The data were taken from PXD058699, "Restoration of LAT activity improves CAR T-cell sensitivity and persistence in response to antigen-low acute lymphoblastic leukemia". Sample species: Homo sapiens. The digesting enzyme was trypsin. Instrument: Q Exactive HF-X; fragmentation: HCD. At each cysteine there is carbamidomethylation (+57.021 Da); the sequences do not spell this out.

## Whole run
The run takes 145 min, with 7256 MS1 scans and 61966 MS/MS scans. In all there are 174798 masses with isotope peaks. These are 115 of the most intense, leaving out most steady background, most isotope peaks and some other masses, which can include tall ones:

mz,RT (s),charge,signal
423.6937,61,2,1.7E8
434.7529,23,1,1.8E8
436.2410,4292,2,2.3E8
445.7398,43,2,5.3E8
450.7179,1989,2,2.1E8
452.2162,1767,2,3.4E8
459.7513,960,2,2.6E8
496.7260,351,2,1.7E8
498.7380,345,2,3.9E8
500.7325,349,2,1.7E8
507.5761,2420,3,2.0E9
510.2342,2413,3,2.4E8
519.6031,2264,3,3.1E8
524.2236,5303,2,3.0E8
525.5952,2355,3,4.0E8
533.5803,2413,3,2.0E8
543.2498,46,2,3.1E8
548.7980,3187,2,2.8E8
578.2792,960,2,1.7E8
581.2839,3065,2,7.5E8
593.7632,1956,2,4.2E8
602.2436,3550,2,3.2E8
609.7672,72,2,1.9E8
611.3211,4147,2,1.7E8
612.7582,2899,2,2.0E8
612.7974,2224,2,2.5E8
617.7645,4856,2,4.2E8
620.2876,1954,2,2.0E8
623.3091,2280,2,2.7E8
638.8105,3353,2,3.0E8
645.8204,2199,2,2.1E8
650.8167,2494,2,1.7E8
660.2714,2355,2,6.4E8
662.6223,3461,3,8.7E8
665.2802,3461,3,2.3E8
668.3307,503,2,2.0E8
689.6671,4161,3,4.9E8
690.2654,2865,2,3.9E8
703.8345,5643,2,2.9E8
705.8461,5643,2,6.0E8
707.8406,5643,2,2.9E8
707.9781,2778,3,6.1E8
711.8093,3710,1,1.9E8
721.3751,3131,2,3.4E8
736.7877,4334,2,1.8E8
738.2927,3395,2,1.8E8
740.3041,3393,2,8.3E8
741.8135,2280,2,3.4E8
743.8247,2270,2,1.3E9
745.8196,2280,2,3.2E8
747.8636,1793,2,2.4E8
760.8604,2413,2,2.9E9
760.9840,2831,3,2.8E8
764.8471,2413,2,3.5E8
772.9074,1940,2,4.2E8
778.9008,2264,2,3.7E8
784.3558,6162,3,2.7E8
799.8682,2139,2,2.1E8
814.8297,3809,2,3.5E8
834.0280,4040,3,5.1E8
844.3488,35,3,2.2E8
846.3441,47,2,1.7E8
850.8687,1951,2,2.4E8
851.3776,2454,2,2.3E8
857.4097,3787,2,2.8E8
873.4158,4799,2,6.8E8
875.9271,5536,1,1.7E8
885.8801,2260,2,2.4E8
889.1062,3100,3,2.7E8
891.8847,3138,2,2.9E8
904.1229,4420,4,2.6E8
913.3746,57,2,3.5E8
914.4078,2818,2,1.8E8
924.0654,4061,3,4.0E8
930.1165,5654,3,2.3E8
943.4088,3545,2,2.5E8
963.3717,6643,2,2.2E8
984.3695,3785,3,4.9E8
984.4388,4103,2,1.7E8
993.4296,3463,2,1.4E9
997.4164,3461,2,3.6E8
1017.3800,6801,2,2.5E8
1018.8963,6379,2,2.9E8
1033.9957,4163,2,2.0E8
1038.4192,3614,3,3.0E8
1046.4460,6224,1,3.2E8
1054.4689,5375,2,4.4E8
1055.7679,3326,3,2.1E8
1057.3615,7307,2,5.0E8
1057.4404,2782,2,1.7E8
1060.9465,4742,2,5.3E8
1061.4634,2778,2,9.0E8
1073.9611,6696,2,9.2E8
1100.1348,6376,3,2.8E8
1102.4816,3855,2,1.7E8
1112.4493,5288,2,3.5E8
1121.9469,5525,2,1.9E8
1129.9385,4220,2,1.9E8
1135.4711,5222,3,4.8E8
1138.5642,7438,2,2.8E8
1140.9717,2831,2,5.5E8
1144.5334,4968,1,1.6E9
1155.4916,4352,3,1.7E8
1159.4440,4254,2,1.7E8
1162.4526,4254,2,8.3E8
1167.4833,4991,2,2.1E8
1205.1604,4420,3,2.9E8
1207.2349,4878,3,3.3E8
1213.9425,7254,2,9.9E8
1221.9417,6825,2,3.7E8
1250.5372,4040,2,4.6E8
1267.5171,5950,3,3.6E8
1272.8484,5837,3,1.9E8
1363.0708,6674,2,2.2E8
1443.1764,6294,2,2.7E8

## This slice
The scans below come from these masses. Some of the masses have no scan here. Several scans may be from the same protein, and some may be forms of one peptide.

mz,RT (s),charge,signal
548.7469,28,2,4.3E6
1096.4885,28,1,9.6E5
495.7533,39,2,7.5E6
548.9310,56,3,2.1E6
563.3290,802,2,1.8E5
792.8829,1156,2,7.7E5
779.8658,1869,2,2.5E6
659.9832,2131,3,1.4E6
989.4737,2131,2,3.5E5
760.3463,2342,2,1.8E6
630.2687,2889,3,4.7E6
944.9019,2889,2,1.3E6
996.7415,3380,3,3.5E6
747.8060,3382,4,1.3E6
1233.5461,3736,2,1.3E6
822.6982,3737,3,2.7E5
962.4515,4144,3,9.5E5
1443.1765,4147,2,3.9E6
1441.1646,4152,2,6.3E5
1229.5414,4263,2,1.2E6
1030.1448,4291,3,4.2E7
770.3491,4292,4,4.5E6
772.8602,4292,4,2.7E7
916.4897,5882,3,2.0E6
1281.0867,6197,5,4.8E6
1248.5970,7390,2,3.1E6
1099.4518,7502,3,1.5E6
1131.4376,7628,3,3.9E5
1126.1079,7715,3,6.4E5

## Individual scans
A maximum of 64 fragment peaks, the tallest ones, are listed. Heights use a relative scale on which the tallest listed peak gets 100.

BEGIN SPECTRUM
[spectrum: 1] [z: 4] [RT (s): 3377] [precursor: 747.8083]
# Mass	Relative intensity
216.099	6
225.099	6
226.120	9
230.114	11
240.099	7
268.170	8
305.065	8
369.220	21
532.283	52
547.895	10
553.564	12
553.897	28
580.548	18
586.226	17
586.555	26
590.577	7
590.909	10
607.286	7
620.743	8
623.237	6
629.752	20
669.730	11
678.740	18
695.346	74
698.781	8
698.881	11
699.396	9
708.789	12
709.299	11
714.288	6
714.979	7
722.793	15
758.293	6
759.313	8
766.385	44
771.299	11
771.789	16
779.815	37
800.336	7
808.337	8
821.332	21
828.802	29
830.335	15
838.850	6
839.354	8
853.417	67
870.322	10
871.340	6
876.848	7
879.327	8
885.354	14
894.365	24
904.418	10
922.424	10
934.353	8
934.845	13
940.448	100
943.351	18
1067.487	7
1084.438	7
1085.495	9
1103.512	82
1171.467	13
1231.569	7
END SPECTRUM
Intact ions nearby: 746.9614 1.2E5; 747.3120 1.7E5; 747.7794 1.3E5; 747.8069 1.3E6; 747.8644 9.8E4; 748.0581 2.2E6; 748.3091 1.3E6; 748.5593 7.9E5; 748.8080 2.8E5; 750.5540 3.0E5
Sequences that fit:
1. SHS[+79.9663]DNDR[+6.0201]PNCSWNTQYSSAYYTSR[+6.0201] | 0.70
2. S[+79.9663]HSDNDR[+6.0201]PNCSWNTQYSSAYYTSR[+6.0201] | 0.25
The doubt is over which residue is modified.
Peak annotations for the leading candidate:
216.099 → int(NT)
225.099 → b(2)+
230.114 → int(TQ)
268.170 → y(2)+
305.065 → int(HS[+79.9663])
369.220 → y(3)+
532.283 → y(4)+
586.555 → b(14)+++
607.286 → y(10)-H2O++
629.752 → b(11)-H3PO4++
669.730 → b(11)-H2O++
678.740 → b(11)++
695.346 → y(5)+
722.793 → b(12)-H3PO4++
766.385 → y(6)+
771.789 → b(12)++
779.815 → b(13)-H3PO4++
800.336 → b(7)-H3PO4+
828.802 → b(13)++
830.335 → b(14)-H3PO4++
853.417 → y(7)+
870.322 → b(14)-H2O++
879.327 → b(14)++
894.365 → b(15)-H3PO4++
934.353 → b(15)-H2O++
934.845 → b(15)-NH3++
940.448 → y(8)+
943.351 → b(15)++
1085.495 → y(9)-H2O+
1103.512 → y(9)+
1171.467 → b(10)-H3PO4+
1231.569 → y(10)+

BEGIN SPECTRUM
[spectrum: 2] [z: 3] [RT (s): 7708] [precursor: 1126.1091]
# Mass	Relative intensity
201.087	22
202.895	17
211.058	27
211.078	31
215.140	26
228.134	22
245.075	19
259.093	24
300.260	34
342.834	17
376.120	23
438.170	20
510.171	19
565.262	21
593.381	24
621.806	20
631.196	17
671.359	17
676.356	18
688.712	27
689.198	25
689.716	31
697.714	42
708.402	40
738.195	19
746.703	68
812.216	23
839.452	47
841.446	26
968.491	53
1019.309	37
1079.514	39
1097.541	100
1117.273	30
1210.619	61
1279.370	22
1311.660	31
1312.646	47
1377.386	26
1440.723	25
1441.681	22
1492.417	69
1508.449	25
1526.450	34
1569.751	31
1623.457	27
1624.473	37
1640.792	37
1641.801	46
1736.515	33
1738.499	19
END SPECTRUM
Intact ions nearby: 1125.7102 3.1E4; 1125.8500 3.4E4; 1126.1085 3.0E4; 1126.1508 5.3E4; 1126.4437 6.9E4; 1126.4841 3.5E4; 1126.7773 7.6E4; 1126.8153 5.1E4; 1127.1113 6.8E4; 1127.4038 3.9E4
Sequences that fit:
1. HADNS[+79.9663]S[+79.9663]DTEMEDMIAEETLEEMDSELLK[+4.0251] | 0.60
2. HADNS[+79.9663]SDT[+79.9663]EMEDMIAEETLEEMDSELLK[+4.0251] | 0.20
3. HADNSS[+79.9663]DT[+79.9663]EMEDMIAEETLEEMDSELLK[+4.0251] | 0.15
The doubt is over which residue is modified.
Peak annotations for the leading candidate:
201.087 → int(AE)
211.078 → b(4)-NH3++
215.140 → int(TL)
245.075 → int(ED)
259.093 → int(EE)
376.120 → int(MED)
438.170 → b(4)+
593.381 → y(5)+
689.198 → b(11)++
697.714 → b(12)-H3PO4++
708.402 → y(6)+
738.195 → b(12)-NH3++
746.703 → b(12)++
812.216 → b(13)++
839.452 → y(7)+
968.491 → y(8)+
1019.309 → b(9)-H3PO4+
1079.514 → y(9)-H2O+
1097.541 → y(9)+
1117.273 → b(9)+
1210.619 → y(10)+
1279.370 → b(11)-H3PO4+
1311.660 → y(11)+
1377.386 → b(11)+
1440.723 → y(12)+
1492.417 → b(12)+
1569.751 → y(13)+
1623.457 → b(13)+
1624.473 → b(13)+ isotope
1640.792 → y(14)+
1641.801 → y(14)+ isotope
1736.515 → b(14)+

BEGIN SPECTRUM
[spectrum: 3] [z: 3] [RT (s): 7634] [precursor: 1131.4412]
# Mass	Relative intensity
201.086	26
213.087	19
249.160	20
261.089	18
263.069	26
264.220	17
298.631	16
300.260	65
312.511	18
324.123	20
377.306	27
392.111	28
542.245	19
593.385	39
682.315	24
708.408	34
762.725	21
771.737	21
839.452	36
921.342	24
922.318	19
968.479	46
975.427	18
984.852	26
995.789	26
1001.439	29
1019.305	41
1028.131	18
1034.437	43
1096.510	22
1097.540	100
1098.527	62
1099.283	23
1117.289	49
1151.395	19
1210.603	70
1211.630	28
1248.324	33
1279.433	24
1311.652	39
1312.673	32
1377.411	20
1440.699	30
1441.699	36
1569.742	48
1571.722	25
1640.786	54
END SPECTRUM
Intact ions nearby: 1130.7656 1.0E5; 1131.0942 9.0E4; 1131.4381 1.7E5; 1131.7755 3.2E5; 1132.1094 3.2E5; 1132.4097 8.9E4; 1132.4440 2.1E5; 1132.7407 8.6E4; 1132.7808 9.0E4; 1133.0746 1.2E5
Sequences that fit:
1. HADNS[+79.9663]S[+79.9663]DTEMEDM[+15.9949]IAEETLEEMDSELLK[+4.0251] | 0.75
2. HADNSS[+79.9663]DT[+79.9663]EMEDM[+15.9949]IAEETLEEMDSELLK[+4.0251] | 0.10
3. HADNS[+79.9663]SDT[+79.9663]EMEDM[+15.9949]IAEETLEEMDSELLK[+4.0251] | 0.10
The doubt is over which residue is modified.
Peak annotations for the leading candidate:
201.086 → int(AE)
261.089 → int(EM)
263.069 → int(DM[+15.9949])
264.220 → y(2)+
377.306 → y(3)+
392.111 → int(EDM[+15.9949])
593.385 → y(5)+
708.408 → y(6)+
839.452 → y(7)+
968.479 → y(8)+
1019.305 → b(9)-H3PO4+
1097.540 → y(9)+
1099.283 → b(9)-H2O+
1117.289 → b(9)+
1210.603 → y(10)+
1248.324 → b(10)+
1311.652 → y(11)+
1440.699 → y(12)+
1441.699 → y(12)+ isotope
1569.742 → y(13)+
1640.786 → y(14)+

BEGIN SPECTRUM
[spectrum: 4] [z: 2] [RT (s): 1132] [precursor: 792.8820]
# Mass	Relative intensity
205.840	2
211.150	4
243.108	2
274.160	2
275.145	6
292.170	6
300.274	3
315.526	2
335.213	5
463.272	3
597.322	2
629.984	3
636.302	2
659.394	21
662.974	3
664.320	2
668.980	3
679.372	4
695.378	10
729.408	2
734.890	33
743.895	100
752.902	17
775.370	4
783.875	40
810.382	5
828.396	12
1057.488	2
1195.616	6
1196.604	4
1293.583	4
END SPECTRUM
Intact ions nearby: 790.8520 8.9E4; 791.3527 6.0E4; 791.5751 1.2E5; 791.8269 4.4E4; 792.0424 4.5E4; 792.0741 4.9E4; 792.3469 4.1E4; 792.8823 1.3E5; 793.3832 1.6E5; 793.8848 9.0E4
Sequences that fit:
1. ER[+6.0201]PSGPES[+79.9663]PVQGPR[+6.0201] | 0.80
2. ER[+6.0201]PS[+79.9663]GPESPVQGPR[+6.0201] | 0.10
The doubt is over which residue is modified.
Peak annotations for the leading candidate:
274.160 → b(2)-H2O+
275.145 → b(2)-NH3+
292.170 → b(2)+
335.213 → y(3)+
463.272 → y(4)+
659.394 → y(6)+
679.372 → y(13)-H3PO4++
743.895 → prec-H3PO4++
783.875 → prec-H2O++
828.396 → b(8)-H3PO4+
1195.616 → y(12)-H3PO4+
1293.583 → y(12)+

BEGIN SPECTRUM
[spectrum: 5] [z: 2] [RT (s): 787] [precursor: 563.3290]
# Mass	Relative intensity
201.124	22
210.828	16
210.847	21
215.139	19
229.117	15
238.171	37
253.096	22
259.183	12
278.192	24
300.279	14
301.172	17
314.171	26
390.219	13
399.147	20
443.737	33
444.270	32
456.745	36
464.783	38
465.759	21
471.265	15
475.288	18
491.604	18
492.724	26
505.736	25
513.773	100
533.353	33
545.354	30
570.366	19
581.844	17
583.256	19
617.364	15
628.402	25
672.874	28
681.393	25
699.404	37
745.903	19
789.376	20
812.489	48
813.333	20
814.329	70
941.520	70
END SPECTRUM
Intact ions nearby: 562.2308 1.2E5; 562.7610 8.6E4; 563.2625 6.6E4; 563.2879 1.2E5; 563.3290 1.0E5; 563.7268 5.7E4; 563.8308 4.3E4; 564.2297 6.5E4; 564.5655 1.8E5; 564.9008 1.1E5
Sequences that fit:
1. ALELEQER[+6.0201]K[+4.0251] | 0.99
Peak annotations:
314.171 → b(3)+
471.265 → y(7)++
570.366 → y(4)+
681.393 → y(5)-H2O+
699.404 → y(5)+
812.489 → y(6)+
941.520 → y(7)+

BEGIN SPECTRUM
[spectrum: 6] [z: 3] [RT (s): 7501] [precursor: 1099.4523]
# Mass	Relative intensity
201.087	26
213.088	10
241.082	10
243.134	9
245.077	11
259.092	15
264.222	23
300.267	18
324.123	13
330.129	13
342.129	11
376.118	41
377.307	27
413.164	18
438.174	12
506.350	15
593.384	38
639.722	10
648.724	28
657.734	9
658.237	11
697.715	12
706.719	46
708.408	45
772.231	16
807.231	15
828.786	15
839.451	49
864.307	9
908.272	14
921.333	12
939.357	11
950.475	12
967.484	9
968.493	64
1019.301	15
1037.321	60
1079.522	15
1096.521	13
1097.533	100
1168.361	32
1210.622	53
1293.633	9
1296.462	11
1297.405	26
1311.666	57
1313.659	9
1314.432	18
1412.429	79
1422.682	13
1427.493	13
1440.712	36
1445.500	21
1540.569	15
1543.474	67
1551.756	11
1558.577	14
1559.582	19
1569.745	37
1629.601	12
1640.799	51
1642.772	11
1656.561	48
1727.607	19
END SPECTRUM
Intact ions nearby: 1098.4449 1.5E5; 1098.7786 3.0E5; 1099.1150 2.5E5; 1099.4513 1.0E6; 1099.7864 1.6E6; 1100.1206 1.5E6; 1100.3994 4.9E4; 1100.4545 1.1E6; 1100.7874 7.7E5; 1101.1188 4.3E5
Sequences that fit:
1. HADNS[+79.9663]SDTEMEDMIAEETLEEMDSELLK[+4.0251] | 0.65
2. HADNSS[+79.9663]DTEMEDMIAEETLEEMDSELLK[+4.0251] | 0.30
The doubt is over which residue is modified.
Peak annotations for the leading candidate:
201.087 → int(AE)
241.082 → int(EE-H2O)
243.134 → int(LE)
245.077 → int(ED)
259.092 → int(EE)
264.222 → y(2)+
330.129 → int(AEE)
376.118 → int(MED)
377.307 → y(3)+
438.174 → b(4)+
506.350 → y(4)+
593.384 → y(5)+
657.734 → b(12)-H3PO4++
658.237 → b(12)-H3PO4++ isotope
697.715 → b(12)-H2O++
706.719 → b(12)++
708.408 → y(6)+
807.231 → b(7)+
828.786 → b(14)++
839.451 → y(7)+
864.307 → b(15)++
908.272 → b(8)+
939.357 → b(9)-H3PO4+
950.475 → y(8)-H2O+
968.493 → y(8)+
1019.301 → b(9)-H2O+
1037.321 → b(9)+
1079.522 → y(9)-H2O+
1097.533 → y(9)+
1168.361 → b(10)+
1210.622 → y(10)+
1297.405 → b(11)+
1311.666 → y(11)+
1412.429 → b(12)+
1440.712 → y(12)+
1445.500 → b(13)-H3PO4+
1543.474 → b(13)+
1551.756 → y(13)-H2O+
1558.577 → b(14)-H3PO4+
1559.582 → b(14)-H3PO4+ isotope
1569.745 → y(13)+
1629.601 → b(15)-H3PO4+
1640.799 → y(14)+
1656.561 → b(14)+
1727.607 → b(15)+

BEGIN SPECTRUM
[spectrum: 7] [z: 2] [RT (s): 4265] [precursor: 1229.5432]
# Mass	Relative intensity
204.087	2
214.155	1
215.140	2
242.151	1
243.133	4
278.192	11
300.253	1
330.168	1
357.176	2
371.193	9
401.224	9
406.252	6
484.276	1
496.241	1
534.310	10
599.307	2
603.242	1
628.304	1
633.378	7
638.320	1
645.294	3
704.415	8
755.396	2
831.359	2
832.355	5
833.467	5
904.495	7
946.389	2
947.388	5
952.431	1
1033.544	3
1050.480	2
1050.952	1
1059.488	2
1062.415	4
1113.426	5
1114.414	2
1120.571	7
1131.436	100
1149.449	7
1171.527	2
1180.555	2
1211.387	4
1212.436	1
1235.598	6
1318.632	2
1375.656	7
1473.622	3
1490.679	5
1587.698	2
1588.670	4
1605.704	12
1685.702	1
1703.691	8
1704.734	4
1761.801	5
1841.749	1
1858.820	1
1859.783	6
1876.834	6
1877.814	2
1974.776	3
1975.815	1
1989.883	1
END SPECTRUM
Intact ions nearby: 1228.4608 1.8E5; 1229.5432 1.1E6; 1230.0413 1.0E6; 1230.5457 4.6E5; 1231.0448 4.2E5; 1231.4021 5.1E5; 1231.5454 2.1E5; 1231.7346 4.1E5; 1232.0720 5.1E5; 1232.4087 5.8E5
Sequences that fit:
1. IEQLDGVDDGT[+79.9663]DSEAEAVQQPR[+6.0201] | 0.99
Peak annotations:
214.155 → int(QL-CO)
215.140 → a(2)+
242.151 → int(QL)
243.133 → b(2)+
278.192 → y(2)+
357.176 → int(QLD)
371.193 → b(3)+
406.252 → y(3)+
484.276 → b(4)+
534.310 → y(4)+
599.307 → b(5)+
633.378 → y(5)+
638.320 → b(6)-H2O+
704.415 → y(6)+
755.396 → b(7)+
833.467 → y(7)+
904.495 → y(8)+
1033.544 → y(9)+
1059.488 → y(20)-H3PO4++
1120.571 → y(10)+
1180.555 → prec-H3PO4++
1235.598 → y(11)+
1318.632 → y(12)-H3PO4+
1375.656 → y(13)-H3PO4+
1473.622 → y(13)+
1490.679 → y(14)-H3PO4+
1588.670 → y(14)+
1605.704 → y(15)-H3PO4+
1703.691 → y(15)+
1761.801 → y(17)-H3PO4+
1841.749 → y(17)-H2O+
1859.783 → y(17)+
1876.834 → y(18)-H3PO4+

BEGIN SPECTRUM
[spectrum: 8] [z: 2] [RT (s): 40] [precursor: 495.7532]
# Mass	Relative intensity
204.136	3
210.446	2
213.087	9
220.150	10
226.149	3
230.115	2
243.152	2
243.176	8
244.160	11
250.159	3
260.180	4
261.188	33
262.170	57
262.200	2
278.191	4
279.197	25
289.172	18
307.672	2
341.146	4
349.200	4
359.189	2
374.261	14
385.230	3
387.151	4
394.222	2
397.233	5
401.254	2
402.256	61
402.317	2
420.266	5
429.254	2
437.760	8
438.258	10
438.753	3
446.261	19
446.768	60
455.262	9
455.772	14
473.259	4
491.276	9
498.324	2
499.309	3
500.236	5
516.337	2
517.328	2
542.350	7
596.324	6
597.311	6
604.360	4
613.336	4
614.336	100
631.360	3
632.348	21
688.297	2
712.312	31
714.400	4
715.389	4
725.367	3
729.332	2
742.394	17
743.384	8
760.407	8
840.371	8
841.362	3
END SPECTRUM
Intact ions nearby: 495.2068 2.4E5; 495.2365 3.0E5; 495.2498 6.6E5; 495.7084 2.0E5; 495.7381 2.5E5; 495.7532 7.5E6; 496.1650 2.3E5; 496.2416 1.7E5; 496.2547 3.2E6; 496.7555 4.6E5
Sequences that fit:
1. R[+6.0201]GS[+79.9663]LPDQK[+4.0251] | 0.99
Peak annotations:
213.087 → int(PD)
220.150 → b(2)+
250.159 → b(5)-H3PO4++
261.188 → y(2)-H2O+
262.170 → y(2)-NH3+
279.197 → y(2)+
289.172 → b(3)-H3PO4+
307.672 → b(6)-H3PO4++
341.146 → int(PDQ)
387.151 → b(3)+
394.222 → y(3)+
402.256 → b(4)-H3PO4+
446.768 → prec-H3PO4++
491.276 → y(4)+
499.309 → b(5)-H3PO4+
500.236 → b(4)+
604.360 → y(5)+
614.336 → b(6)-H3PO4+
712.312 → b(6)+
742.394 → b(7)-H3PO4+
840.371 → b(7)+

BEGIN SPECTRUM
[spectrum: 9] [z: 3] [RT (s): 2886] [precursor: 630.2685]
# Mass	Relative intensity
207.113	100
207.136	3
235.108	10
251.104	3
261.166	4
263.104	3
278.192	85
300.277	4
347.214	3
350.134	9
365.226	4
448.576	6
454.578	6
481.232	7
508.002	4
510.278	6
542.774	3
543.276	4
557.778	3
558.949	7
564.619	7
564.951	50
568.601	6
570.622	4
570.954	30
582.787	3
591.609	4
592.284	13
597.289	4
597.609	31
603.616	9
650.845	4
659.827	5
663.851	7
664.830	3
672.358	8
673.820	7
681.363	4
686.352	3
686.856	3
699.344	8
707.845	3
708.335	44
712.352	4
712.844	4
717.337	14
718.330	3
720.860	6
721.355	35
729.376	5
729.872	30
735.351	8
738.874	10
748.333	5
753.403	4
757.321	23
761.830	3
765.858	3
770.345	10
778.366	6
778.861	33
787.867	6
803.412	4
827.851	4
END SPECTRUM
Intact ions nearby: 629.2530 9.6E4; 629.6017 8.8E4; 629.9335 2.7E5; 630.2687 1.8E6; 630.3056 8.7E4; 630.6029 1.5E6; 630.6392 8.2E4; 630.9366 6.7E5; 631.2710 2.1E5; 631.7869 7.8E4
Sequences that fit:
1. SFDYNYR[+6.0201]R[+6.0201]S[+79.9663]YS[+79.9663]PR[+6.0201] | 0.99
Peak annotations:
207.113 → a(2)+
235.108 → b(2)+
261.166 → y(2)-NH3+
263.104 → int(FD)
278.192 → y(2)+
347.214 → y(3)-H3PO4+
350.134 → b(3)+
510.278 → y(4)-H3PO4+
557.778 → b(8)++
592.284 → b(9)-H3PO4++
597.609 → prec-H3PO4+++
673.820 → b(10)-H3PO4++
721.355 → y(10)-H3PO4++
757.321 → b(11)-H3PO4++
761.830 → y(10)-NH3++
778.861 → y(11)-H3PO4++
827.851 → y(11)++

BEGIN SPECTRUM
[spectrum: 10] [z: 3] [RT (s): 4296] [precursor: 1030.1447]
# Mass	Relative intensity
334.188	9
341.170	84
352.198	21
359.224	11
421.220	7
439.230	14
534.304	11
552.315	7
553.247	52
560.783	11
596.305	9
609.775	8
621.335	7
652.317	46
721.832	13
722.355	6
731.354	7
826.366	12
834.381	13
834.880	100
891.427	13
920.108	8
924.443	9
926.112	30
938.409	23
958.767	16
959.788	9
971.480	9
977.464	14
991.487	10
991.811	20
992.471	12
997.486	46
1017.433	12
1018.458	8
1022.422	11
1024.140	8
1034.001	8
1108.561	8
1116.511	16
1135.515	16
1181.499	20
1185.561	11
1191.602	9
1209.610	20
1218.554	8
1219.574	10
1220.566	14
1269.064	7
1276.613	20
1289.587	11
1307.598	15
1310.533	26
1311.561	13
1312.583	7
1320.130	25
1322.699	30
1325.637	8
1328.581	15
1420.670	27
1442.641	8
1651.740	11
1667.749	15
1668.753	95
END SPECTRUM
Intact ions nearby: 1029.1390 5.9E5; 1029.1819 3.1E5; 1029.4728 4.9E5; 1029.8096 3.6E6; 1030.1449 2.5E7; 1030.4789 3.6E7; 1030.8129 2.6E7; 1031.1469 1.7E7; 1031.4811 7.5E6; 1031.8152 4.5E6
Sequences that fit:
1. LTHSLS[+79.9663]TSDITAIPEK[+4.0251]ENEGNDVPDCR[+6.0201] | 0.75
2. LTHSLSTS[+79.9663]DITAIPEK[+4.0251]ENEGNDVPDCR[+6.0201] | 0.15
3. LTHSLST[+79.9663]SDITAIPEK[+4.0251]ENEGNDVPDCR[+6.0201] | 0.10
The doubt is over which residue is modified.
Peak annotations for the leading candidate:
334.188 → b(3)-H2O+
341.170 → y(2)+
352.198 → b(3)+
359.224 → int(PEK[+4.0251])
421.220 → b(4)-H2O+
439.230 → b(4)+
534.304 → b(5)-H2O+
552.315 → b(5)+
553.247 → y(4)+
609.775 → b(11)-H2O++
621.335 → b(6)-H3PO4+
652.317 → y(5)+
721.832 → y(12)++
731.354 → int(PEK[+4.0251]ENE)
826.366 → y(14)-NH3++
834.880 → y(14)++
891.427 → y(15)++
924.443 → b(9)-H3PO4+
938.409 → y(8)+
958.767 → y(25)+++
977.464 → y(17)++
997.486 → prec-H3PO4+++
1022.422 → b(9)+
1024.140 → prec-H2O+++
1034.001 → y(18)++
1135.515 → b(10)+
1181.499 → y(10)+
1185.561 → y(21)++
1209.610 → b(12)-H3PO4+
1218.554 → b(11)-H2O+
1269.064 → y(22)++
1276.613 → y(23)-H3PO4++
1289.587 → b(12)-H2O+
1307.598 → b(12)+
1310.533 → y(11)+
1320.130 → y(24)-H3PO4++
1322.699 → b(13)-H3PO4+
1325.637 → b(25)-H3PO4++
1420.670 → b(13)+
1442.641 → y(12)+
1651.740 → y(14)-NH3+
1668.753 → y(14)+

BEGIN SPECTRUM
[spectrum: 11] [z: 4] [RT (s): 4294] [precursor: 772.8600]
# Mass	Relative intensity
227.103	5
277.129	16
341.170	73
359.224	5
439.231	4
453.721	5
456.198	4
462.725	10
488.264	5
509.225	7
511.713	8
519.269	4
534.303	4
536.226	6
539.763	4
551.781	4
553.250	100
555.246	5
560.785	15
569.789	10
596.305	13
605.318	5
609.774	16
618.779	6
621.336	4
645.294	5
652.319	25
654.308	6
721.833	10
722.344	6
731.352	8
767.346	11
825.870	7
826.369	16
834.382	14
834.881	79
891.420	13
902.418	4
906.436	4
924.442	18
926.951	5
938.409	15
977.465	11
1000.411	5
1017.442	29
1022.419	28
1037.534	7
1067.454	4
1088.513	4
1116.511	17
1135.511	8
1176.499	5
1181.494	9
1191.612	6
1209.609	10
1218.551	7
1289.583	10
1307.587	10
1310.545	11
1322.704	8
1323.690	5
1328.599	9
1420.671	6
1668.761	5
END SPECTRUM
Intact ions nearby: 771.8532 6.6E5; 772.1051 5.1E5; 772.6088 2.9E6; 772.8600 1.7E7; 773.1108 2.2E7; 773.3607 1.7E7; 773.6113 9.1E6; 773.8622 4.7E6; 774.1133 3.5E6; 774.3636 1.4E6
Sequences that fit:
1. LTHSLS[+79.9663]TSDITAIPEK[+4.0251]ENEGNDVPDCR[+6.0201] | 0.35
2. LTHS[+79.9663]LSTSDITAIPEK[+4.0251]ENEGNDVPDCR[+6.0201] | 0.30
3. LT[+79.9663]HSLSTSDITAIPEK[+4.0251]ENEGNDVPDCR[+6.0201] | 0.10
4. LTHSLST[+79.9663]SDITAIPEK[+4.0251]ENEGNDVPDCR[+6.0201] | 0.10
The doubt is over which residue is modified.
Peak annotations for the leading candidate:
227.103 → int(PE)
277.129 → y(4)++
341.170 → y(2)+
359.224 → int(PEK[+4.0251])
439.231 → b(4)+
456.198 → y(3)+
462.725 → b(9)-H3PO4++
488.264 → int(PEK[+4.0251]E)
511.713 → b(9)++
519.269 → b(10)-H3PO4++
534.303 → b(5)-H2O+
536.226 → y(4)-NH3+
553.250 → y(4)+
569.789 → b(11)-H3PO4++
609.774 → b(11)-H2O++
618.779 → b(11)++
621.336 → b(6)-H3PO4+
645.294 → b(12)-H2O++
652.319 → y(5)+
721.833 → y(12)++
731.352 → int(PEK[+4.0251]ENE)
767.346 → y(6)+
825.870 → y(14)-H2O++
826.369 → y(14)-NH3++
834.881 → y(14)++
891.420 → y(15)++
924.442 → b(9)-H3PO4+
938.409 → y(8)+
977.465 → y(17)++
1022.419 → b(9)+
1037.534 → b(10)-H3PO4+
1067.454 → y(9)+
1135.511 → b(10)+
1181.494 → y(10)+
1209.609 → b(12)-H3PO4+
1218.551 → b(11)-H2O+
1289.583 → b(12)-H2O+
1307.587 → b(12)+
1310.545 → y(11)+
1322.704 → b(13)-H3PO4+
1420.671 → b(13)+
1668.761 → y(14)+

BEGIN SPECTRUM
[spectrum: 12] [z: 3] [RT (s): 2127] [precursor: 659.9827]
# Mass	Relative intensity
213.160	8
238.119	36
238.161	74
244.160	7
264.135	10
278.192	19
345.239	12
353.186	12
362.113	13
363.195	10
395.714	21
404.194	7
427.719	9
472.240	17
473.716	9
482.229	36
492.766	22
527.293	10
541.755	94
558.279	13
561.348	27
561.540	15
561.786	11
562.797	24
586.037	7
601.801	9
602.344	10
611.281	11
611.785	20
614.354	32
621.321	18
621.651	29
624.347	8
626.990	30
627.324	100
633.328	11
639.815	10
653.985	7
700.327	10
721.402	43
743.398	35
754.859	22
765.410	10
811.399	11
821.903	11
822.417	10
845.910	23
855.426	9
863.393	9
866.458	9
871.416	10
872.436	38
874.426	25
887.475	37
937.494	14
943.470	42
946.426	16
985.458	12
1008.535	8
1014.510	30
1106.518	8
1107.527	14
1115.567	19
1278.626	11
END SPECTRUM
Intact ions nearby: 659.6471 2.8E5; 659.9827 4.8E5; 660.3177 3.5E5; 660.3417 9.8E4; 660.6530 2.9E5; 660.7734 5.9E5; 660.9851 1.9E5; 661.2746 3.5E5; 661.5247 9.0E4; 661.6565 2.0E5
Sequences that fit:
1. K[+4.0251]GS[+79.9663]ITEYTAAEEK[+4.0251]EDGR[+6.0201] | 0.99
Peak annotations:
238.161 → y(2)+
353.186 → y(3)+
363.195 → y(6)-H2O++
427.719 → y(7)-H2O++
472.240 → y(8)++
473.716 → b(8)-H2O++
482.229 → y(4)+
558.279 → y(10)++
602.344 → b(6)-H3PO4+
614.354 → y(5)+
627.324 → prec-H3PO4+++
639.815 → y(11)++
653.985 → prec-H2O+++
700.327 → b(6)+
743.398 → y(6)+
754.859 → y(13)++
765.410 → b(7)-H3PO4+
811.399 → y(14)++
821.903 → b(15)-H3PO4++
845.910 → y(15)-H3PO4++
855.426 → y(7)-NH3+
863.393 → b(7)+
866.458 → b(8)-H3PO4+
872.436 → y(7)+
874.426 → y(16)-H3PO4++
937.494 → b(9)-H3PO4+
943.470 → y(8)+
946.426 → b(8)-H2O+
1008.535 → b(10)-H3PO4+
1014.510 → y(9)+
1106.518 → b(10)+
1115.567 → y(10)+
1278.626 → y(11)+

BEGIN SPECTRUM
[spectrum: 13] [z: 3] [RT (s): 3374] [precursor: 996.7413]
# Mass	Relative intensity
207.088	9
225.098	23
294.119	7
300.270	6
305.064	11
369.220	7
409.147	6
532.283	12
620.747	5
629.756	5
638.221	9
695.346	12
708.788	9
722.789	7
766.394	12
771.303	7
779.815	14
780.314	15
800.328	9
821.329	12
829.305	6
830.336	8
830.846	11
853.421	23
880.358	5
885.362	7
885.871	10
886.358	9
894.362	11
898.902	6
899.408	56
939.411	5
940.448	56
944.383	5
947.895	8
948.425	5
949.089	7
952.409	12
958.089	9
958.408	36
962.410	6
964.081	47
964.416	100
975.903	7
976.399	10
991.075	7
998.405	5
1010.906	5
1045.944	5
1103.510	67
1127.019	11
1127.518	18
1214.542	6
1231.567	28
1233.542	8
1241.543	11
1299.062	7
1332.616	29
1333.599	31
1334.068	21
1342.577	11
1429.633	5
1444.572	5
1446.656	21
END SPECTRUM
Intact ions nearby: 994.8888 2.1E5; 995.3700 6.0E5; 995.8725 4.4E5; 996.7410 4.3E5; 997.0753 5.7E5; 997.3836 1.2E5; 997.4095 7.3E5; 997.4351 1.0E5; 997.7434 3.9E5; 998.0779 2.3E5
Sequences that fit:
1. S[+79.9663]HSDNDR[+6.0201]PNCSWNTQYSSAYYTSR[+6.0201] | 0.65
2. SHS[+79.9663]DNDR[+6.0201]PNCSWNTQYSSAYYTSR[+6.0201] | 0.35
The doubt is over which residue is modified.
Peak annotations for the leading candidate:
207.088 → b(2)-H3PO4+
225.098 → int(HS)
294.119 → b(3)-H3PO4+
305.064 → b(2)+
369.220 → y(3)+
409.147 → b(4)-H3PO4+
532.283 → y(4)+
629.756 → b(11)-H3PO4++
638.221 → b(6)-H3PO4+
695.346 → y(5)+
722.789 → b(12)-H3PO4++
779.815 → b(13)-H3PO4++
780.314 → b(13)-H3PO4++ isotope
800.328 → b(7)-H3PO4+
830.336 → b(14)-H3PO4++
853.421 → y(7)+
894.362 → b(15)-H3PO4++
940.448 → y(8)+
964.081 → prec-H3PO4+++
964.416 → prec-H3PO4+++ isotope
975.903 → b(16)-H3PO4++
976.399 → b(16)-H3PO4++ isotope
991.075 → prec-NH3+++
1045.944 → y(17)++
1103.510 → y(9)+
1127.019 → y(18)++
1127.518 → y(18)++ isotope
1214.542 → y(10)-NH3+
1231.567 → y(10)+
1241.543 → y(20)++
1299.062 → y(21)++
1332.616 → y(11)+
1334.068 → y(22)-NH3++
1342.577 → y(22)++
1429.633 → y(12)-NH3+
1444.572 → b(12)-H3PO4+
1446.656 → y(12)+

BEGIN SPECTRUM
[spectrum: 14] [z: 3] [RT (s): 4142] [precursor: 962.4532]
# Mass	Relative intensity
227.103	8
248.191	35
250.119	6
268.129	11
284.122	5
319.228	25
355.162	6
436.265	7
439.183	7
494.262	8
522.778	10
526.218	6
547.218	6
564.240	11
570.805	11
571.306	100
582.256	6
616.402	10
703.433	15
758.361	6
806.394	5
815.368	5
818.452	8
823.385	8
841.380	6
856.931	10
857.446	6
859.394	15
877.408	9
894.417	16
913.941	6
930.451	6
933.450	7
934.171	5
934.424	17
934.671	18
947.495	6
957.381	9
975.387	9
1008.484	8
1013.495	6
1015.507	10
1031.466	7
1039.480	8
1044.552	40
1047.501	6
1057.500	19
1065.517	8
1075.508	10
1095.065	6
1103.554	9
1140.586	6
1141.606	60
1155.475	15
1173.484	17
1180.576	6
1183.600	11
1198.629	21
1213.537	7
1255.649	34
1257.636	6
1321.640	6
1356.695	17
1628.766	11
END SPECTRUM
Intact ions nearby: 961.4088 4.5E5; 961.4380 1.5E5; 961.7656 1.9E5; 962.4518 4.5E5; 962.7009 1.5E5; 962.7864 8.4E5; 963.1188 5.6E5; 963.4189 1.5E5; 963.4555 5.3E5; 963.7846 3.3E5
Sequences that fit:
1. AGPEGTS[+79.9663]PPTPTPSTATGGPPEDSPTVAPK[+4.0251] | 0.80
2. AGPEGT[+79.9663]SPPTPTPSTATGGPPEDSPTVAPK[+4.0251] | 0.10
The doubt is over which residue is modified.
Peak annotations for the leading candidate:
227.103 → int(PE)
248.191 → y(2)+
284.122 → int(GPE)
319.228 → y(3)+
355.162 → b(4)+
439.183 → int(PPED)
494.262 → int(PPTPT)
522.778 → y(10)++
526.218 → int(PPEDS)
571.306 → y(11)++
582.256 → b(7)-H3PO4+
616.402 → y(6)+
703.433 → y(7)+
818.452 → y(8)+
856.931 → y(18)++
877.408 → b(10)-H3PO4+
947.495 → y(9)+
957.381 → b(10)-H2O+
975.387 → b(10)+
1044.552 → y(10)+
1075.508 → b(12)-H3PO4+
1103.554 → y(23)++
1141.606 → y(11)+
1155.475 → b(12)-H2O+
1173.484 → b(12)+
1198.629 → y(12)+
1255.649 → y(13)+
1356.695 → y(14)+

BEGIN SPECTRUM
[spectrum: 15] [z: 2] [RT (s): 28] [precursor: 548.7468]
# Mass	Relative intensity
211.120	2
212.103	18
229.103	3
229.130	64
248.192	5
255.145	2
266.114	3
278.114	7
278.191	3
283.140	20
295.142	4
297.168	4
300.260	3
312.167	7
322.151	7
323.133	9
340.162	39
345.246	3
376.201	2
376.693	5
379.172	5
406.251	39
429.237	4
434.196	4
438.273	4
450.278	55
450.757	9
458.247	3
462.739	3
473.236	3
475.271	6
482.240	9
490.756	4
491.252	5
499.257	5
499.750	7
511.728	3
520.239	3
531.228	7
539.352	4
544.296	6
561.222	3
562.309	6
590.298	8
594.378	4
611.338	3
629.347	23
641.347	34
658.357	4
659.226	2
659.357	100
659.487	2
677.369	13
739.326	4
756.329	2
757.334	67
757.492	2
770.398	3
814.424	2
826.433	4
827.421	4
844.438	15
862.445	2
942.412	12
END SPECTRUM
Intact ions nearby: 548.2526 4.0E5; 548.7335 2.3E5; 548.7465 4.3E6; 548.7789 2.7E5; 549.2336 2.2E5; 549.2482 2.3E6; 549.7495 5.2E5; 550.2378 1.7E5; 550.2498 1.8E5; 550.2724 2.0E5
Sequences that fit:
1. GPGQPSS[+79.9663]PQR[+6.0201] | 0.98
Peak annotations:
212.103 → b(3)+
283.140 → int(PGQ)
312.167 → a(4)+
322.151 → b(4)-H2O+
323.133 → b(4)-NH3+
340.162 → b(4)+
379.172 → y(6)++
406.251 → y(3)+
434.196 → y(7)-H2O++
475.271 → y(4)-H3PO4+
511.728 → y(9)-NH3++
520.239 → y(9)++
562.309 → y(5)-H3PO4+
659.357 → y(6)-H3PO4+
739.326 → y(6)-H2O+
757.334 → y(6)+
844.438 → y(8)-H3PO4+
942.412 → y(8)+

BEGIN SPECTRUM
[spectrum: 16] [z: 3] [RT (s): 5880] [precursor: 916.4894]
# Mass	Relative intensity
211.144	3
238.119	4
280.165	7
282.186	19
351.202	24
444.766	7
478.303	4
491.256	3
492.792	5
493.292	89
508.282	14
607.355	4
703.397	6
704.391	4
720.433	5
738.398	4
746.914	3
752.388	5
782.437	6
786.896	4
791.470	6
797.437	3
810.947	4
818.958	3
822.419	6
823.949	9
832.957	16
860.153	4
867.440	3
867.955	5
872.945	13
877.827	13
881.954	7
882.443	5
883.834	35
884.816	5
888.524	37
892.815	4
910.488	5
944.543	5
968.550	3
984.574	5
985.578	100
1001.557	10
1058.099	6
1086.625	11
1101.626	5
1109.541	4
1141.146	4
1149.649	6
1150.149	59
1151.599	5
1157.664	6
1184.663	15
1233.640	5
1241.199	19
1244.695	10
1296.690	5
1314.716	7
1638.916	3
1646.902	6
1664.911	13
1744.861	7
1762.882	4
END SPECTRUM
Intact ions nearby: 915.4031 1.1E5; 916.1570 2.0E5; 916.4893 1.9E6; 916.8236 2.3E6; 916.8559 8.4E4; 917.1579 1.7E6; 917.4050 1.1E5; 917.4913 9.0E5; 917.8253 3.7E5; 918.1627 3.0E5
Sequences that fit:
1. APLS[+79.9663]PSLNSR[+6.0201]PSPISATPPALVPETR[+6.0201] | 0.99
Peak annotations:
211.144 → int(PL)
282.186 → b(3)+
351.202 → b(4)-H3PO4+
444.766 → y(8)++
478.303 → int(PPALV)
491.256 → y(4)-NH3+
493.292 → y(9)++
508.282 → y(4)+
607.355 → y(5)+
720.433 → y(6)+
746.914 → b(15)-H3PO4++
752.388 → b(14)++
782.437 → b(16)-H3PO4++
786.896 → b(15)-H2O++
791.470 → y(7)+
810.947 → y(16)-H2O++
822.419 → b(16)-H2O++
832.957 → b(17)-H3PO4++
872.945 → b(17)-H2O++
881.954 → b(17)++
883.834 → prec-H3PO4+++
888.524 → y(8)+
892.815 → y(25)+++
910.488 → prec-H2O+++
944.543 → y(18)++
968.550 → y(9)-NH3+
985.578 → y(9)+
1001.557 → y(19)++
1058.099 → y(20)++
1086.625 → y(10)+
1101.626 → y(21)++
1109.541 → b(10)+
1141.146 → y(22)-H2O++
1150.149 → y(22)++
1157.664 → y(11)+
1184.663 → b(24)-H3PO4++
1233.640 → b(24)++
1241.199 → y(24)-H3PO4++
1244.695 → y(12)+
1638.916 → y(16)+
1664.911 → b(17)-H3PO4+
1744.861 → b(17)-H2O+
1762.882 → b(17)+

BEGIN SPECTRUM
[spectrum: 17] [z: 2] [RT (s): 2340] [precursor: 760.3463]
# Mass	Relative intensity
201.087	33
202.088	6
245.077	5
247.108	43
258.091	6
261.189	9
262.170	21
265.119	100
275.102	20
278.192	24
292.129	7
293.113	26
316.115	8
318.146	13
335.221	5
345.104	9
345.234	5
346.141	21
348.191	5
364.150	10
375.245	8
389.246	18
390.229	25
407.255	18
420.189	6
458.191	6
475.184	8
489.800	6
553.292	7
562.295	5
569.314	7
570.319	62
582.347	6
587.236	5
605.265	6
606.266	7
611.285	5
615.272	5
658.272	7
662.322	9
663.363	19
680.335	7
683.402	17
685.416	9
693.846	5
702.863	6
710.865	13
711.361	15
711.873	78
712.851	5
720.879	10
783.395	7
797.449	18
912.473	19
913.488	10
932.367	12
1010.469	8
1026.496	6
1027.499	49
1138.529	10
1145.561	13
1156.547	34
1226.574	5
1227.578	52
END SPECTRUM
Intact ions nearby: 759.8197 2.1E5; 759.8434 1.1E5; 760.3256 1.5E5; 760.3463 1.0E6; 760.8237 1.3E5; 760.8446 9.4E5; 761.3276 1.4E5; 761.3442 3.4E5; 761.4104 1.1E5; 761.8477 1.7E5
Sequences that fit:
1. EYAEDDNIYQQK[+4.0251] | 0.99
Peak annotations:
201.087 → int(AE)
245.077 → int(ED)
262.170 → y(2)-NH3+
265.119 → a(2)+
275.102 → b(2)-H2O+
292.129 → int(YQ)
293.113 → b(2)+
316.115 → int(AED)
345.104 → int(DDN)
346.141 → b(3)-H2O+
364.150 → b(3)+
389.246 → y(3)-H2O+
390.229 → y(3)-NH3+
407.255 → y(3)+
420.189 → int(YQQ)
458.191 → int(DDNI)
475.184 → b(4)-H2O+
553.292 → y(4)-NH3+
570.319 → y(4)+
683.402 → y(5)+
797.449 → y(6)+
912.473 → y(7)+
932.367 → b(8)-H2O+
1010.469 → y(8)-NH3+
1027.499 → y(8)+
1138.529 → y(9)-H2O+
1156.547 → y(9)+
1227.578 → y(10)+

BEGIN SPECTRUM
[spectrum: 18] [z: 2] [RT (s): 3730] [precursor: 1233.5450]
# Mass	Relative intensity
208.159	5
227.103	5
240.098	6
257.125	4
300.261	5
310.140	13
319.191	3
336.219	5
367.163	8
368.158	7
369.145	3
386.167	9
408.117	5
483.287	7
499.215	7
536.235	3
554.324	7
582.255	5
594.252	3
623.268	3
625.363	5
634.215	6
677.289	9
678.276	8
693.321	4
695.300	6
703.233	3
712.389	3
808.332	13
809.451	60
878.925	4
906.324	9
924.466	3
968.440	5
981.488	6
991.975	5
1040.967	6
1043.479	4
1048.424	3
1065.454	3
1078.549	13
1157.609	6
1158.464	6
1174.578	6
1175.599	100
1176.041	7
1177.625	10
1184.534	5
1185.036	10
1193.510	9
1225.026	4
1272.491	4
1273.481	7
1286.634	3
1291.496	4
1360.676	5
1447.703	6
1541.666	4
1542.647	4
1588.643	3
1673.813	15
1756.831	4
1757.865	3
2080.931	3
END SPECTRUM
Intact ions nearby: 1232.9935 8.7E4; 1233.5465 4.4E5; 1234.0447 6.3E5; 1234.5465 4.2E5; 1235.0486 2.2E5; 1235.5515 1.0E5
Sequences that fit:
1. QQEPET[+79.9663]PESGQPPGDPSAAFQGK[+4.0251] | 0.99
Peak annotations:
208.159 → y(2)+
227.103 → int(EP)
240.098 → b(2)-NH3+
257.125 → b(2)+
319.191 → y(3)-NH3+
336.219 → y(3)+
367.163 → int(PPGD)
368.158 → b(3)-H2O+
369.145 → b(3)-NH3+
386.167 → b(3)+
408.117 → int(PET[+79.9663])
483.287 → y(4)+
499.215 → int(PESGQ)
554.324 → y(5)+
594.252 → b(5)-H2O+
625.363 → y(6)+
634.215 → int(PET[+79.9663]PE)
695.300 → b(6)-H3PO4+
712.389 → y(7)+
809.451 → y(8)+
878.925 → y(18)-H3PO4++
924.466 → y(9)+
981.488 → y(10)+
991.975 → y(20)-H3PO4++
1040.967 → y(20)++
1065.454 → b(10)-H3PO4+
1078.549 → y(11)+
1157.609 → y(12)-H2O+
1175.599 → y(12)+
1193.510 → b(11)-H3PO4+
1225.026 → prec-NH3++
1273.481 → b(11)-H2O+
1286.634 → y(13)-NH3+
1291.496 → b(11)+
1360.676 → y(14)+
1447.703 → y(15)+
1673.813 → y(17)+
1756.831 → y(18)-H3PO4+
2080.931 → y(20)+

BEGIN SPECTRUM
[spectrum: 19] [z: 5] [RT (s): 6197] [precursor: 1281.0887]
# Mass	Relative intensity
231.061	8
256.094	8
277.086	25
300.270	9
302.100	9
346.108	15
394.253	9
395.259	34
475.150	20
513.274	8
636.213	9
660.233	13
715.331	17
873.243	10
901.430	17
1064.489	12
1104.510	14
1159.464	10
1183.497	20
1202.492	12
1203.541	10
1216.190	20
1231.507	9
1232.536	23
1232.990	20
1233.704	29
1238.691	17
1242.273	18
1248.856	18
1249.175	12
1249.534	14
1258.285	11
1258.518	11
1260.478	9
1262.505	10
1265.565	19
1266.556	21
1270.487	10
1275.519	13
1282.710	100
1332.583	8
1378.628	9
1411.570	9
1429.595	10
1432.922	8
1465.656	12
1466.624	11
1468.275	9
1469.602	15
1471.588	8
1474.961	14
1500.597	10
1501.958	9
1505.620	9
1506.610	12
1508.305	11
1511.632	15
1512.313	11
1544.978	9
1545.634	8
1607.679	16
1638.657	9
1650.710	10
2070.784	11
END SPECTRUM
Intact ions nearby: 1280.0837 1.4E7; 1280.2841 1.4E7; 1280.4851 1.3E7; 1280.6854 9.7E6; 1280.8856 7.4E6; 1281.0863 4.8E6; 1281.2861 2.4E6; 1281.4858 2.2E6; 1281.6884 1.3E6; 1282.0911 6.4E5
Sequences that fit: no peptide assigned

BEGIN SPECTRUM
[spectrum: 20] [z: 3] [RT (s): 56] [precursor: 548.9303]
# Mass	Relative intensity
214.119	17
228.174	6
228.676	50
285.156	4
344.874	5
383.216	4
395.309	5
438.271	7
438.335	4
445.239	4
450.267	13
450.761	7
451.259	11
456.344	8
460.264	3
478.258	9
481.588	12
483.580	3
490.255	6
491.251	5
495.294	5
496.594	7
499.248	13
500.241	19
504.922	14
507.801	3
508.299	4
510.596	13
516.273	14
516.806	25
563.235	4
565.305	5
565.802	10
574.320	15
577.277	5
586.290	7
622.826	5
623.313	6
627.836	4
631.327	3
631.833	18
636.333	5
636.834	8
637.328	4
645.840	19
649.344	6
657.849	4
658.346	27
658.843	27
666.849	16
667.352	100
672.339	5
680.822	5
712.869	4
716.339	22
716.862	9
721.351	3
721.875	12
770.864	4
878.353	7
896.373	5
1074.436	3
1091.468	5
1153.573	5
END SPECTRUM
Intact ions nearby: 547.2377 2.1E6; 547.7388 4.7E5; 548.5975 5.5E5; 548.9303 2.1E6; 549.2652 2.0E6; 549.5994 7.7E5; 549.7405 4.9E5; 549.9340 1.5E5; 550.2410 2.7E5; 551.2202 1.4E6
Sequences that fit:
1. NVADDTR[+6.0201]S[+79.9663]EDLR[+6.0201]R[+6.0201] | 0.70
2. NVADDT[+79.9663]R[+6.0201]SEDLR[+6.0201]R[+6.0201] | 0.30
The doubt is over which residue is modified.
Peak annotations for the leading candidate:
214.119 → b(2)+
228.676 → y(3)++
285.156 → b(3)+
438.335 → y(3)-H2O+
456.344 → y(3)+
516.273 → prec-H3PO4+++
516.806 → y(8)-H3PO4++
574.320 → y(9)-H3PO4++
623.313 → y(9)++
631.833 → y(10)-H3PO4++
667.352 → y(11)-H3PO4++
680.822 → y(10)++
716.339 → y(11)++
1091.468 → b(10)-H3PO4+

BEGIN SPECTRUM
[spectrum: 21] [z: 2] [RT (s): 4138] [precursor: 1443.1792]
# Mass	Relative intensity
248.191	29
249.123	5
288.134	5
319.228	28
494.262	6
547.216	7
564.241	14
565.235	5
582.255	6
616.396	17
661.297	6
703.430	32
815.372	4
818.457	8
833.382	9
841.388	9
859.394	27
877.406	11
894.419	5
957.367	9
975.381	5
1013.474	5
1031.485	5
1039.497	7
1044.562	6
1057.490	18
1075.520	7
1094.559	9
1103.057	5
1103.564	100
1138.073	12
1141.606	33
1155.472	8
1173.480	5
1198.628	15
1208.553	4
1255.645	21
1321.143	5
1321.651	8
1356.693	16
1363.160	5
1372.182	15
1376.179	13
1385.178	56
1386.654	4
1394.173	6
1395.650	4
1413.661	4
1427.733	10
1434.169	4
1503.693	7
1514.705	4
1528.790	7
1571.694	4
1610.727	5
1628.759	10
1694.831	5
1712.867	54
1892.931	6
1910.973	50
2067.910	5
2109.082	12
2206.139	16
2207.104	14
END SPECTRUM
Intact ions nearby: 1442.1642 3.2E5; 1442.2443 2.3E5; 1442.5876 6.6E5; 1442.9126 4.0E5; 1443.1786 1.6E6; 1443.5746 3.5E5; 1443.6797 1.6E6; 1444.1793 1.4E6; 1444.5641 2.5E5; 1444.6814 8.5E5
Sequences that fit:
1. AGPEGTS[+79.9663]PPTPTPSTATGGPPEDSPTVAPK[+4.0251] | 0.95
Peak annotations:
248.191 → y(2)+
319.228 → y(3)+
494.262 → int(PPTPT)
582.255 → b(7)-H3PO4+
616.396 → y(6)+
703.430 → y(7)+
818.457 → y(8)+
877.406 → b(10)-H3PO4+
957.367 → b(10)-H2O+
975.381 → b(10)+
1044.562 → y(10)+
1075.520 → b(12)-H3PO4+
1094.559 → y(23)-H2O++
1103.564 → y(23)++
1138.073 → y(24)-H3PO4++
1141.606 → y(11)+
1155.472 → b(12)-H2O+
1173.480 → b(12)+
1198.628 → y(12)+
1255.645 → y(13)+
1356.693 → y(14)+
1394.173 → prec-H3PO4++
1427.733 → y(15)+
1434.169 → prec-H2O++
1528.790 → y(16)+
1694.831 → y(18)-H2O+
1712.867 → y(18)+
1892.931 → y(20)-H2O+
1910.973 → y(20)+
2067.910 → b(22)+
2109.082 → y(22)+
2206.139 → y(23)+

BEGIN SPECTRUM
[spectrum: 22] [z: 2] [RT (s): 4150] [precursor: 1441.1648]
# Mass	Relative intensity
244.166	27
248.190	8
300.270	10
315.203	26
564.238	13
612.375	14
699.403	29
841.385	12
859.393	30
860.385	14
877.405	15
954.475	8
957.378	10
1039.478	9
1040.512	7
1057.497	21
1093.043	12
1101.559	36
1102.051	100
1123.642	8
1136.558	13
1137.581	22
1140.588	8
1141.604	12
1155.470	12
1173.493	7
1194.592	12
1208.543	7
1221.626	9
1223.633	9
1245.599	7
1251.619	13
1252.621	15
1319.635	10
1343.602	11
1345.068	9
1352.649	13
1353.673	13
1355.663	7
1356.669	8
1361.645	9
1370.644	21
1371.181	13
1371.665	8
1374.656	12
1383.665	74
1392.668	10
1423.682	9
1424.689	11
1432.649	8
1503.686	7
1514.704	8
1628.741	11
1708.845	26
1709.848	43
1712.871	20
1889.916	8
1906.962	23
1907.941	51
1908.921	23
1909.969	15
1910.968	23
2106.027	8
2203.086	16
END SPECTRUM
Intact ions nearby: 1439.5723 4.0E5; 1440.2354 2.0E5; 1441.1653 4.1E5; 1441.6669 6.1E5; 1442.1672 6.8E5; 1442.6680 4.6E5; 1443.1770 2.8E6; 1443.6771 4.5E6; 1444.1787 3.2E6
Against scan 21, this peptide measures about 4.03 Da lighter. The peaks in common include scan 21's b(12)+. Shifted by that mass: scan 21's y(2)+ to 244.166, y(3)+ to 315.203, y(6)+ to 612.375, y(7)+ to 699.403, y(10)+ to 1040.512.
Sequences that fit:
1. AGPEGTS[+79.9663]PPTPTPSTATGGPPEDSPTVAPK | 0.75
2. AGPEGT[+79.9663]SPPTPTPSTATGGPPEDSPTVAPK | 0.10
The doubt is over which residue is modified.
Peak annotations for the leading candidate:
244.166 → y(2)+
315.203 → y(3)+
612.375 → y(6)+
699.403 → y(7)+
877.405 → b(10)-H3PO4+
957.378 → b(10)-H2O+
1040.512 → y(10)+
1093.043 → y(23)-NH3++
1101.559 → y(23)++
1137.581 → y(11)+
1155.470 → b(12)-H2O+
1173.493 → b(12)+
1194.592 → y(12)+
1251.619 → y(13)+
1252.621 → y(13)+ isotope
1352.649 → y(14)+
1356.669 → y(29)-H3PO4++
1423.682 → y(15)+
1424.689 → y(15)+ isotope
1432.649 → prec-NH3++
1708.845 → y(18)+
1709.848 → y(18)+ isotope
1889.916 → y(20)-NH3+
1906.962 → y(20)+

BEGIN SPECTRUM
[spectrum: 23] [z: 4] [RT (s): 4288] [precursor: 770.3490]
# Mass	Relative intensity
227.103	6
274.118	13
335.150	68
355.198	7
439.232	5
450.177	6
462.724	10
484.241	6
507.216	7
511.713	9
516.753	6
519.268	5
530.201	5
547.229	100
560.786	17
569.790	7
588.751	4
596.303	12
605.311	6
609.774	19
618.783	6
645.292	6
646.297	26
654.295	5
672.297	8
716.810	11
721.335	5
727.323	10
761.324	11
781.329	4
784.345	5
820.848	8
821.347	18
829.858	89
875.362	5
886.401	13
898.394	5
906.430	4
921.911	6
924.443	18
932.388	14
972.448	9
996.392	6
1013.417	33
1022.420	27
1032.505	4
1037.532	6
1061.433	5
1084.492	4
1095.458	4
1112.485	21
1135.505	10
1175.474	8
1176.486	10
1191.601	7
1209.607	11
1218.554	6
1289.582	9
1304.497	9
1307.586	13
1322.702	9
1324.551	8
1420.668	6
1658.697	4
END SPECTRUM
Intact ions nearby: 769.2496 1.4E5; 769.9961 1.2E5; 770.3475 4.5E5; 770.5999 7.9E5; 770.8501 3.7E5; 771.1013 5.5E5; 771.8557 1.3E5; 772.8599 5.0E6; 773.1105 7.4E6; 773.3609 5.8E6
Sequences that fit:
1. LTHSLS[+79.9663]TSDITAIPEKENEGNDVPDCR | 0.50
2. LTHSLST[+79.9663]SDITAIPEKENEGNDVPDCR | 0.15
3. LTHSLSTS[+79.9663]DITAIPEKENEGNDVPDCR | 0.15
4. LTHS[+79.9663]LSTSDITAIPEKENEGNDVPDCR | 0.10
The doubt is over which residue is modified.
Peak annotations for the leading candidate:
227.103 → int(PE)
274.118 → y(4)++
335.150 → y(2)+
355.198 → int(PEK)
439.232 → b(4)+
450.177 → y(3)+
462.724 → b(9)-H3PO4++
484.241 → int(PEKE)
511.713 → b(9)++
519.268 → b(10)-H3PO4++
530.201 → y(4)-NH3+
547.229 → y(4)+
569.790 → b(11)-H3PO4++
605.311 → b(12)-H3PO4++
609.774 → b(11)-H2O++
618.783 → b(11)++
645.292 → b(12)-H2O++
646.297 → y(5)+
654.295 → b(12)++
716.810 → y(12)++
727.323 → int(PEKENE)
761.324 → y(6)+
781.329 → y(13)++
820.848 → y(14)-H2O++
821.347 → y(14)-NH3++
829.858 → y(14)++
875.362 → y(7)+
886.401 → y(15)++
921.911 → y(16)++
924.443 → b(9)-H3PO4+
932.388 → y(8)+
972.448 → y(17)++
1022.420 → b(9)+
1037.532 → b(10)-H3PO4+
1061.433 → y(9)+
1135.505 → b(10)+
1175.474 → y(10)+
1176.486 → y(10)+ isotope
1209.607 → b(12)-H3PO4+
1289.582 → b(12)-H2O+
1307.586 → b(12)+
1322.702 → b(13)-H3PO4+
1420.668 → b(13)+
1658.697 → y(14)+

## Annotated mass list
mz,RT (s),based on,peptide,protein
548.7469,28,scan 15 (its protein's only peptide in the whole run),GPGQPSS[+79.9663]PQR[+6.0201],CD2BP2 (rests on one peptide)
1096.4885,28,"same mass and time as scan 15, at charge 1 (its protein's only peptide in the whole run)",GPGQPSS[+79.9663]PQR[+6.0201],CD2BP2 (rests on one peptide)
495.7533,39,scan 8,R[+6.0201]GS[+79.9663]LPDQK[+4.0251],FBXO42
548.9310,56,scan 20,NVADDTR[+6.0201]S[+79.9663]EDLR[+6.0201]R[+6.0201] (site uncertain),SRSF10 (or a close relative)
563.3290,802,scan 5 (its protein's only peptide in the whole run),ALELEQER[+6.0201]K[+4.0251],MSN (rests on one peptide)
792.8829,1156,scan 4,ER[+6.0201]PSGPES[+79.9663]PVQGPR[+6.0201] (site uncertain),KMT2B
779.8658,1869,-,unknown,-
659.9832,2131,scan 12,K[+4.0251]GS[+79.9663]ITEYTAAEEK[+4.0251]EDGR[+6.0201],BNIP2
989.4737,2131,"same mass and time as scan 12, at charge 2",K[+4.0251]GS[+79.9663]ITEYTAAEEK[+4.0251]EDGR[+6.0201],BNIP2
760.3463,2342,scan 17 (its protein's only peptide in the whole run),EYAEDDNIYQQK[+4.0251],OTUB1 (rests on one peptide)
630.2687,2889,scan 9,SFDYNYR[+6.0201]R[+6.0201]S[+79.9663]YS[+79.9663]PR[+6.0201],SRSF10 (or a close relative)
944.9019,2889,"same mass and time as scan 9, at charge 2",SFDYNYR[+6.0201]R[+6.0201]S[+79.9663]YS[+79.9663]PR[+6.0201],SRSF10 (or a close relative)
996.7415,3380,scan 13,S[+79.9663]HSDNDR[+6.0201]PNCSWNTQYSSAYYTSR[+6.0201] (site uncertain),SRSF10
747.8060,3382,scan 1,SHS[+79.9663]DNDR[+6.0201]PNCSWNTQYSSAYYTSR[+6.0201] (site uncertain),SRSF10
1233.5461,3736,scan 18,QQEPET[+79.9663]PESGQPPGDPSAAFQGK[+4.0251],KMT2B
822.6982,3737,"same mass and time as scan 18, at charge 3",QQEPET[+79.9663]PESGQPPGDPSAAFQGK[+4.0251],KMT2B
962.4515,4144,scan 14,AGPEGTS[+79.9663]PPTPTPSTATGGPPEDSPTVAPK[+4.0251] (site uncertain),KMT2B
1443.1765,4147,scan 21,AGPEGTS[+79.9663]PPTPTPSTATGGPPEDSPTVAPK[+4.0251],KMT2B
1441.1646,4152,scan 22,AGPEGTS[+79.9663]PPTPTPSTATGGPPEDSPTVAPK (site uncertain),KMT2B
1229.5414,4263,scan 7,IEQLDGVDDGT[+79.9663]DSEAEAVQQPR[+6.0201],KMT2B
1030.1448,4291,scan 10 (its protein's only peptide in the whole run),LTHSLS[+79.9663]TSDITAIPEK[+4.0251]ENEGNDVPDCR[+6.0201] (site uncertain),MDM4 (rests on one peptide)
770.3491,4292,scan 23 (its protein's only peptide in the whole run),LTHSLS[+79.9663]TSDITAIPEKENEGNDVPDCR (site uncertain),MDM4 (rests on one peptide)
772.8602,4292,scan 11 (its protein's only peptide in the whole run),LTHSLS[+79.9663]TSDITAIPEK[+4.0251]ENEGNDVPDCR[+6.0201] (site uncertain),MDM4 (rests on one peptide)
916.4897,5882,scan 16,APLS[+79.9663]PSLNSR[+6.0201]PSPISATPPALVPETR[+6.0201],FBXO42
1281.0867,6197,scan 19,unknown,-
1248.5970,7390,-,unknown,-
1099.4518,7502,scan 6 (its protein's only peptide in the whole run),HADNS[+79.9663]SDTEMEDMIAEETLEEMDSELLK[+4.0251] (site uncertain),PHC3 (rests on one peptide)
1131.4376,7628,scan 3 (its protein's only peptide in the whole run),HADNS[+79.9663]S[+79.9663]DTEMEDM[+15.9949]IAEETLEEMDSELLK[+4.0251] (site uncertain),PHC3 (rests on one peptide)
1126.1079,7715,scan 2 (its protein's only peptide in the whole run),HADNS[+79.9663]S[+79.9663]DTEMEDMIAEETLEEMDSELLK[+4.0251] (site uncertain),PHC3 (rests on one peptide)

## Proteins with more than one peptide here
- Scans 1, 9, 13 and 20: 3 peptides of Isoform 3 of Serine/arginine-rich splicing factor 10 (SRSF10, O75494-3). These scans cover residues 16-28, 133-145 and 158-181 of its 183 residues. 2 of the peptides could also come from a close relative.
- Scans 4, 7, 14, 18, 21 and 22: 4 peptides of Histone-lysine N-methyltransferase 2B (KMT2B, Q9UMN6). These scans cover residues 487-516, 854-867, 1545-1567 and 2058-2079 of its 2715 residues.
- Scans 8 and 16: 2 peptides of F-box only protein 42 (FBXO42, Q6P3S6). These scans cover residues 362-387 and 486-493 of its 717 residues.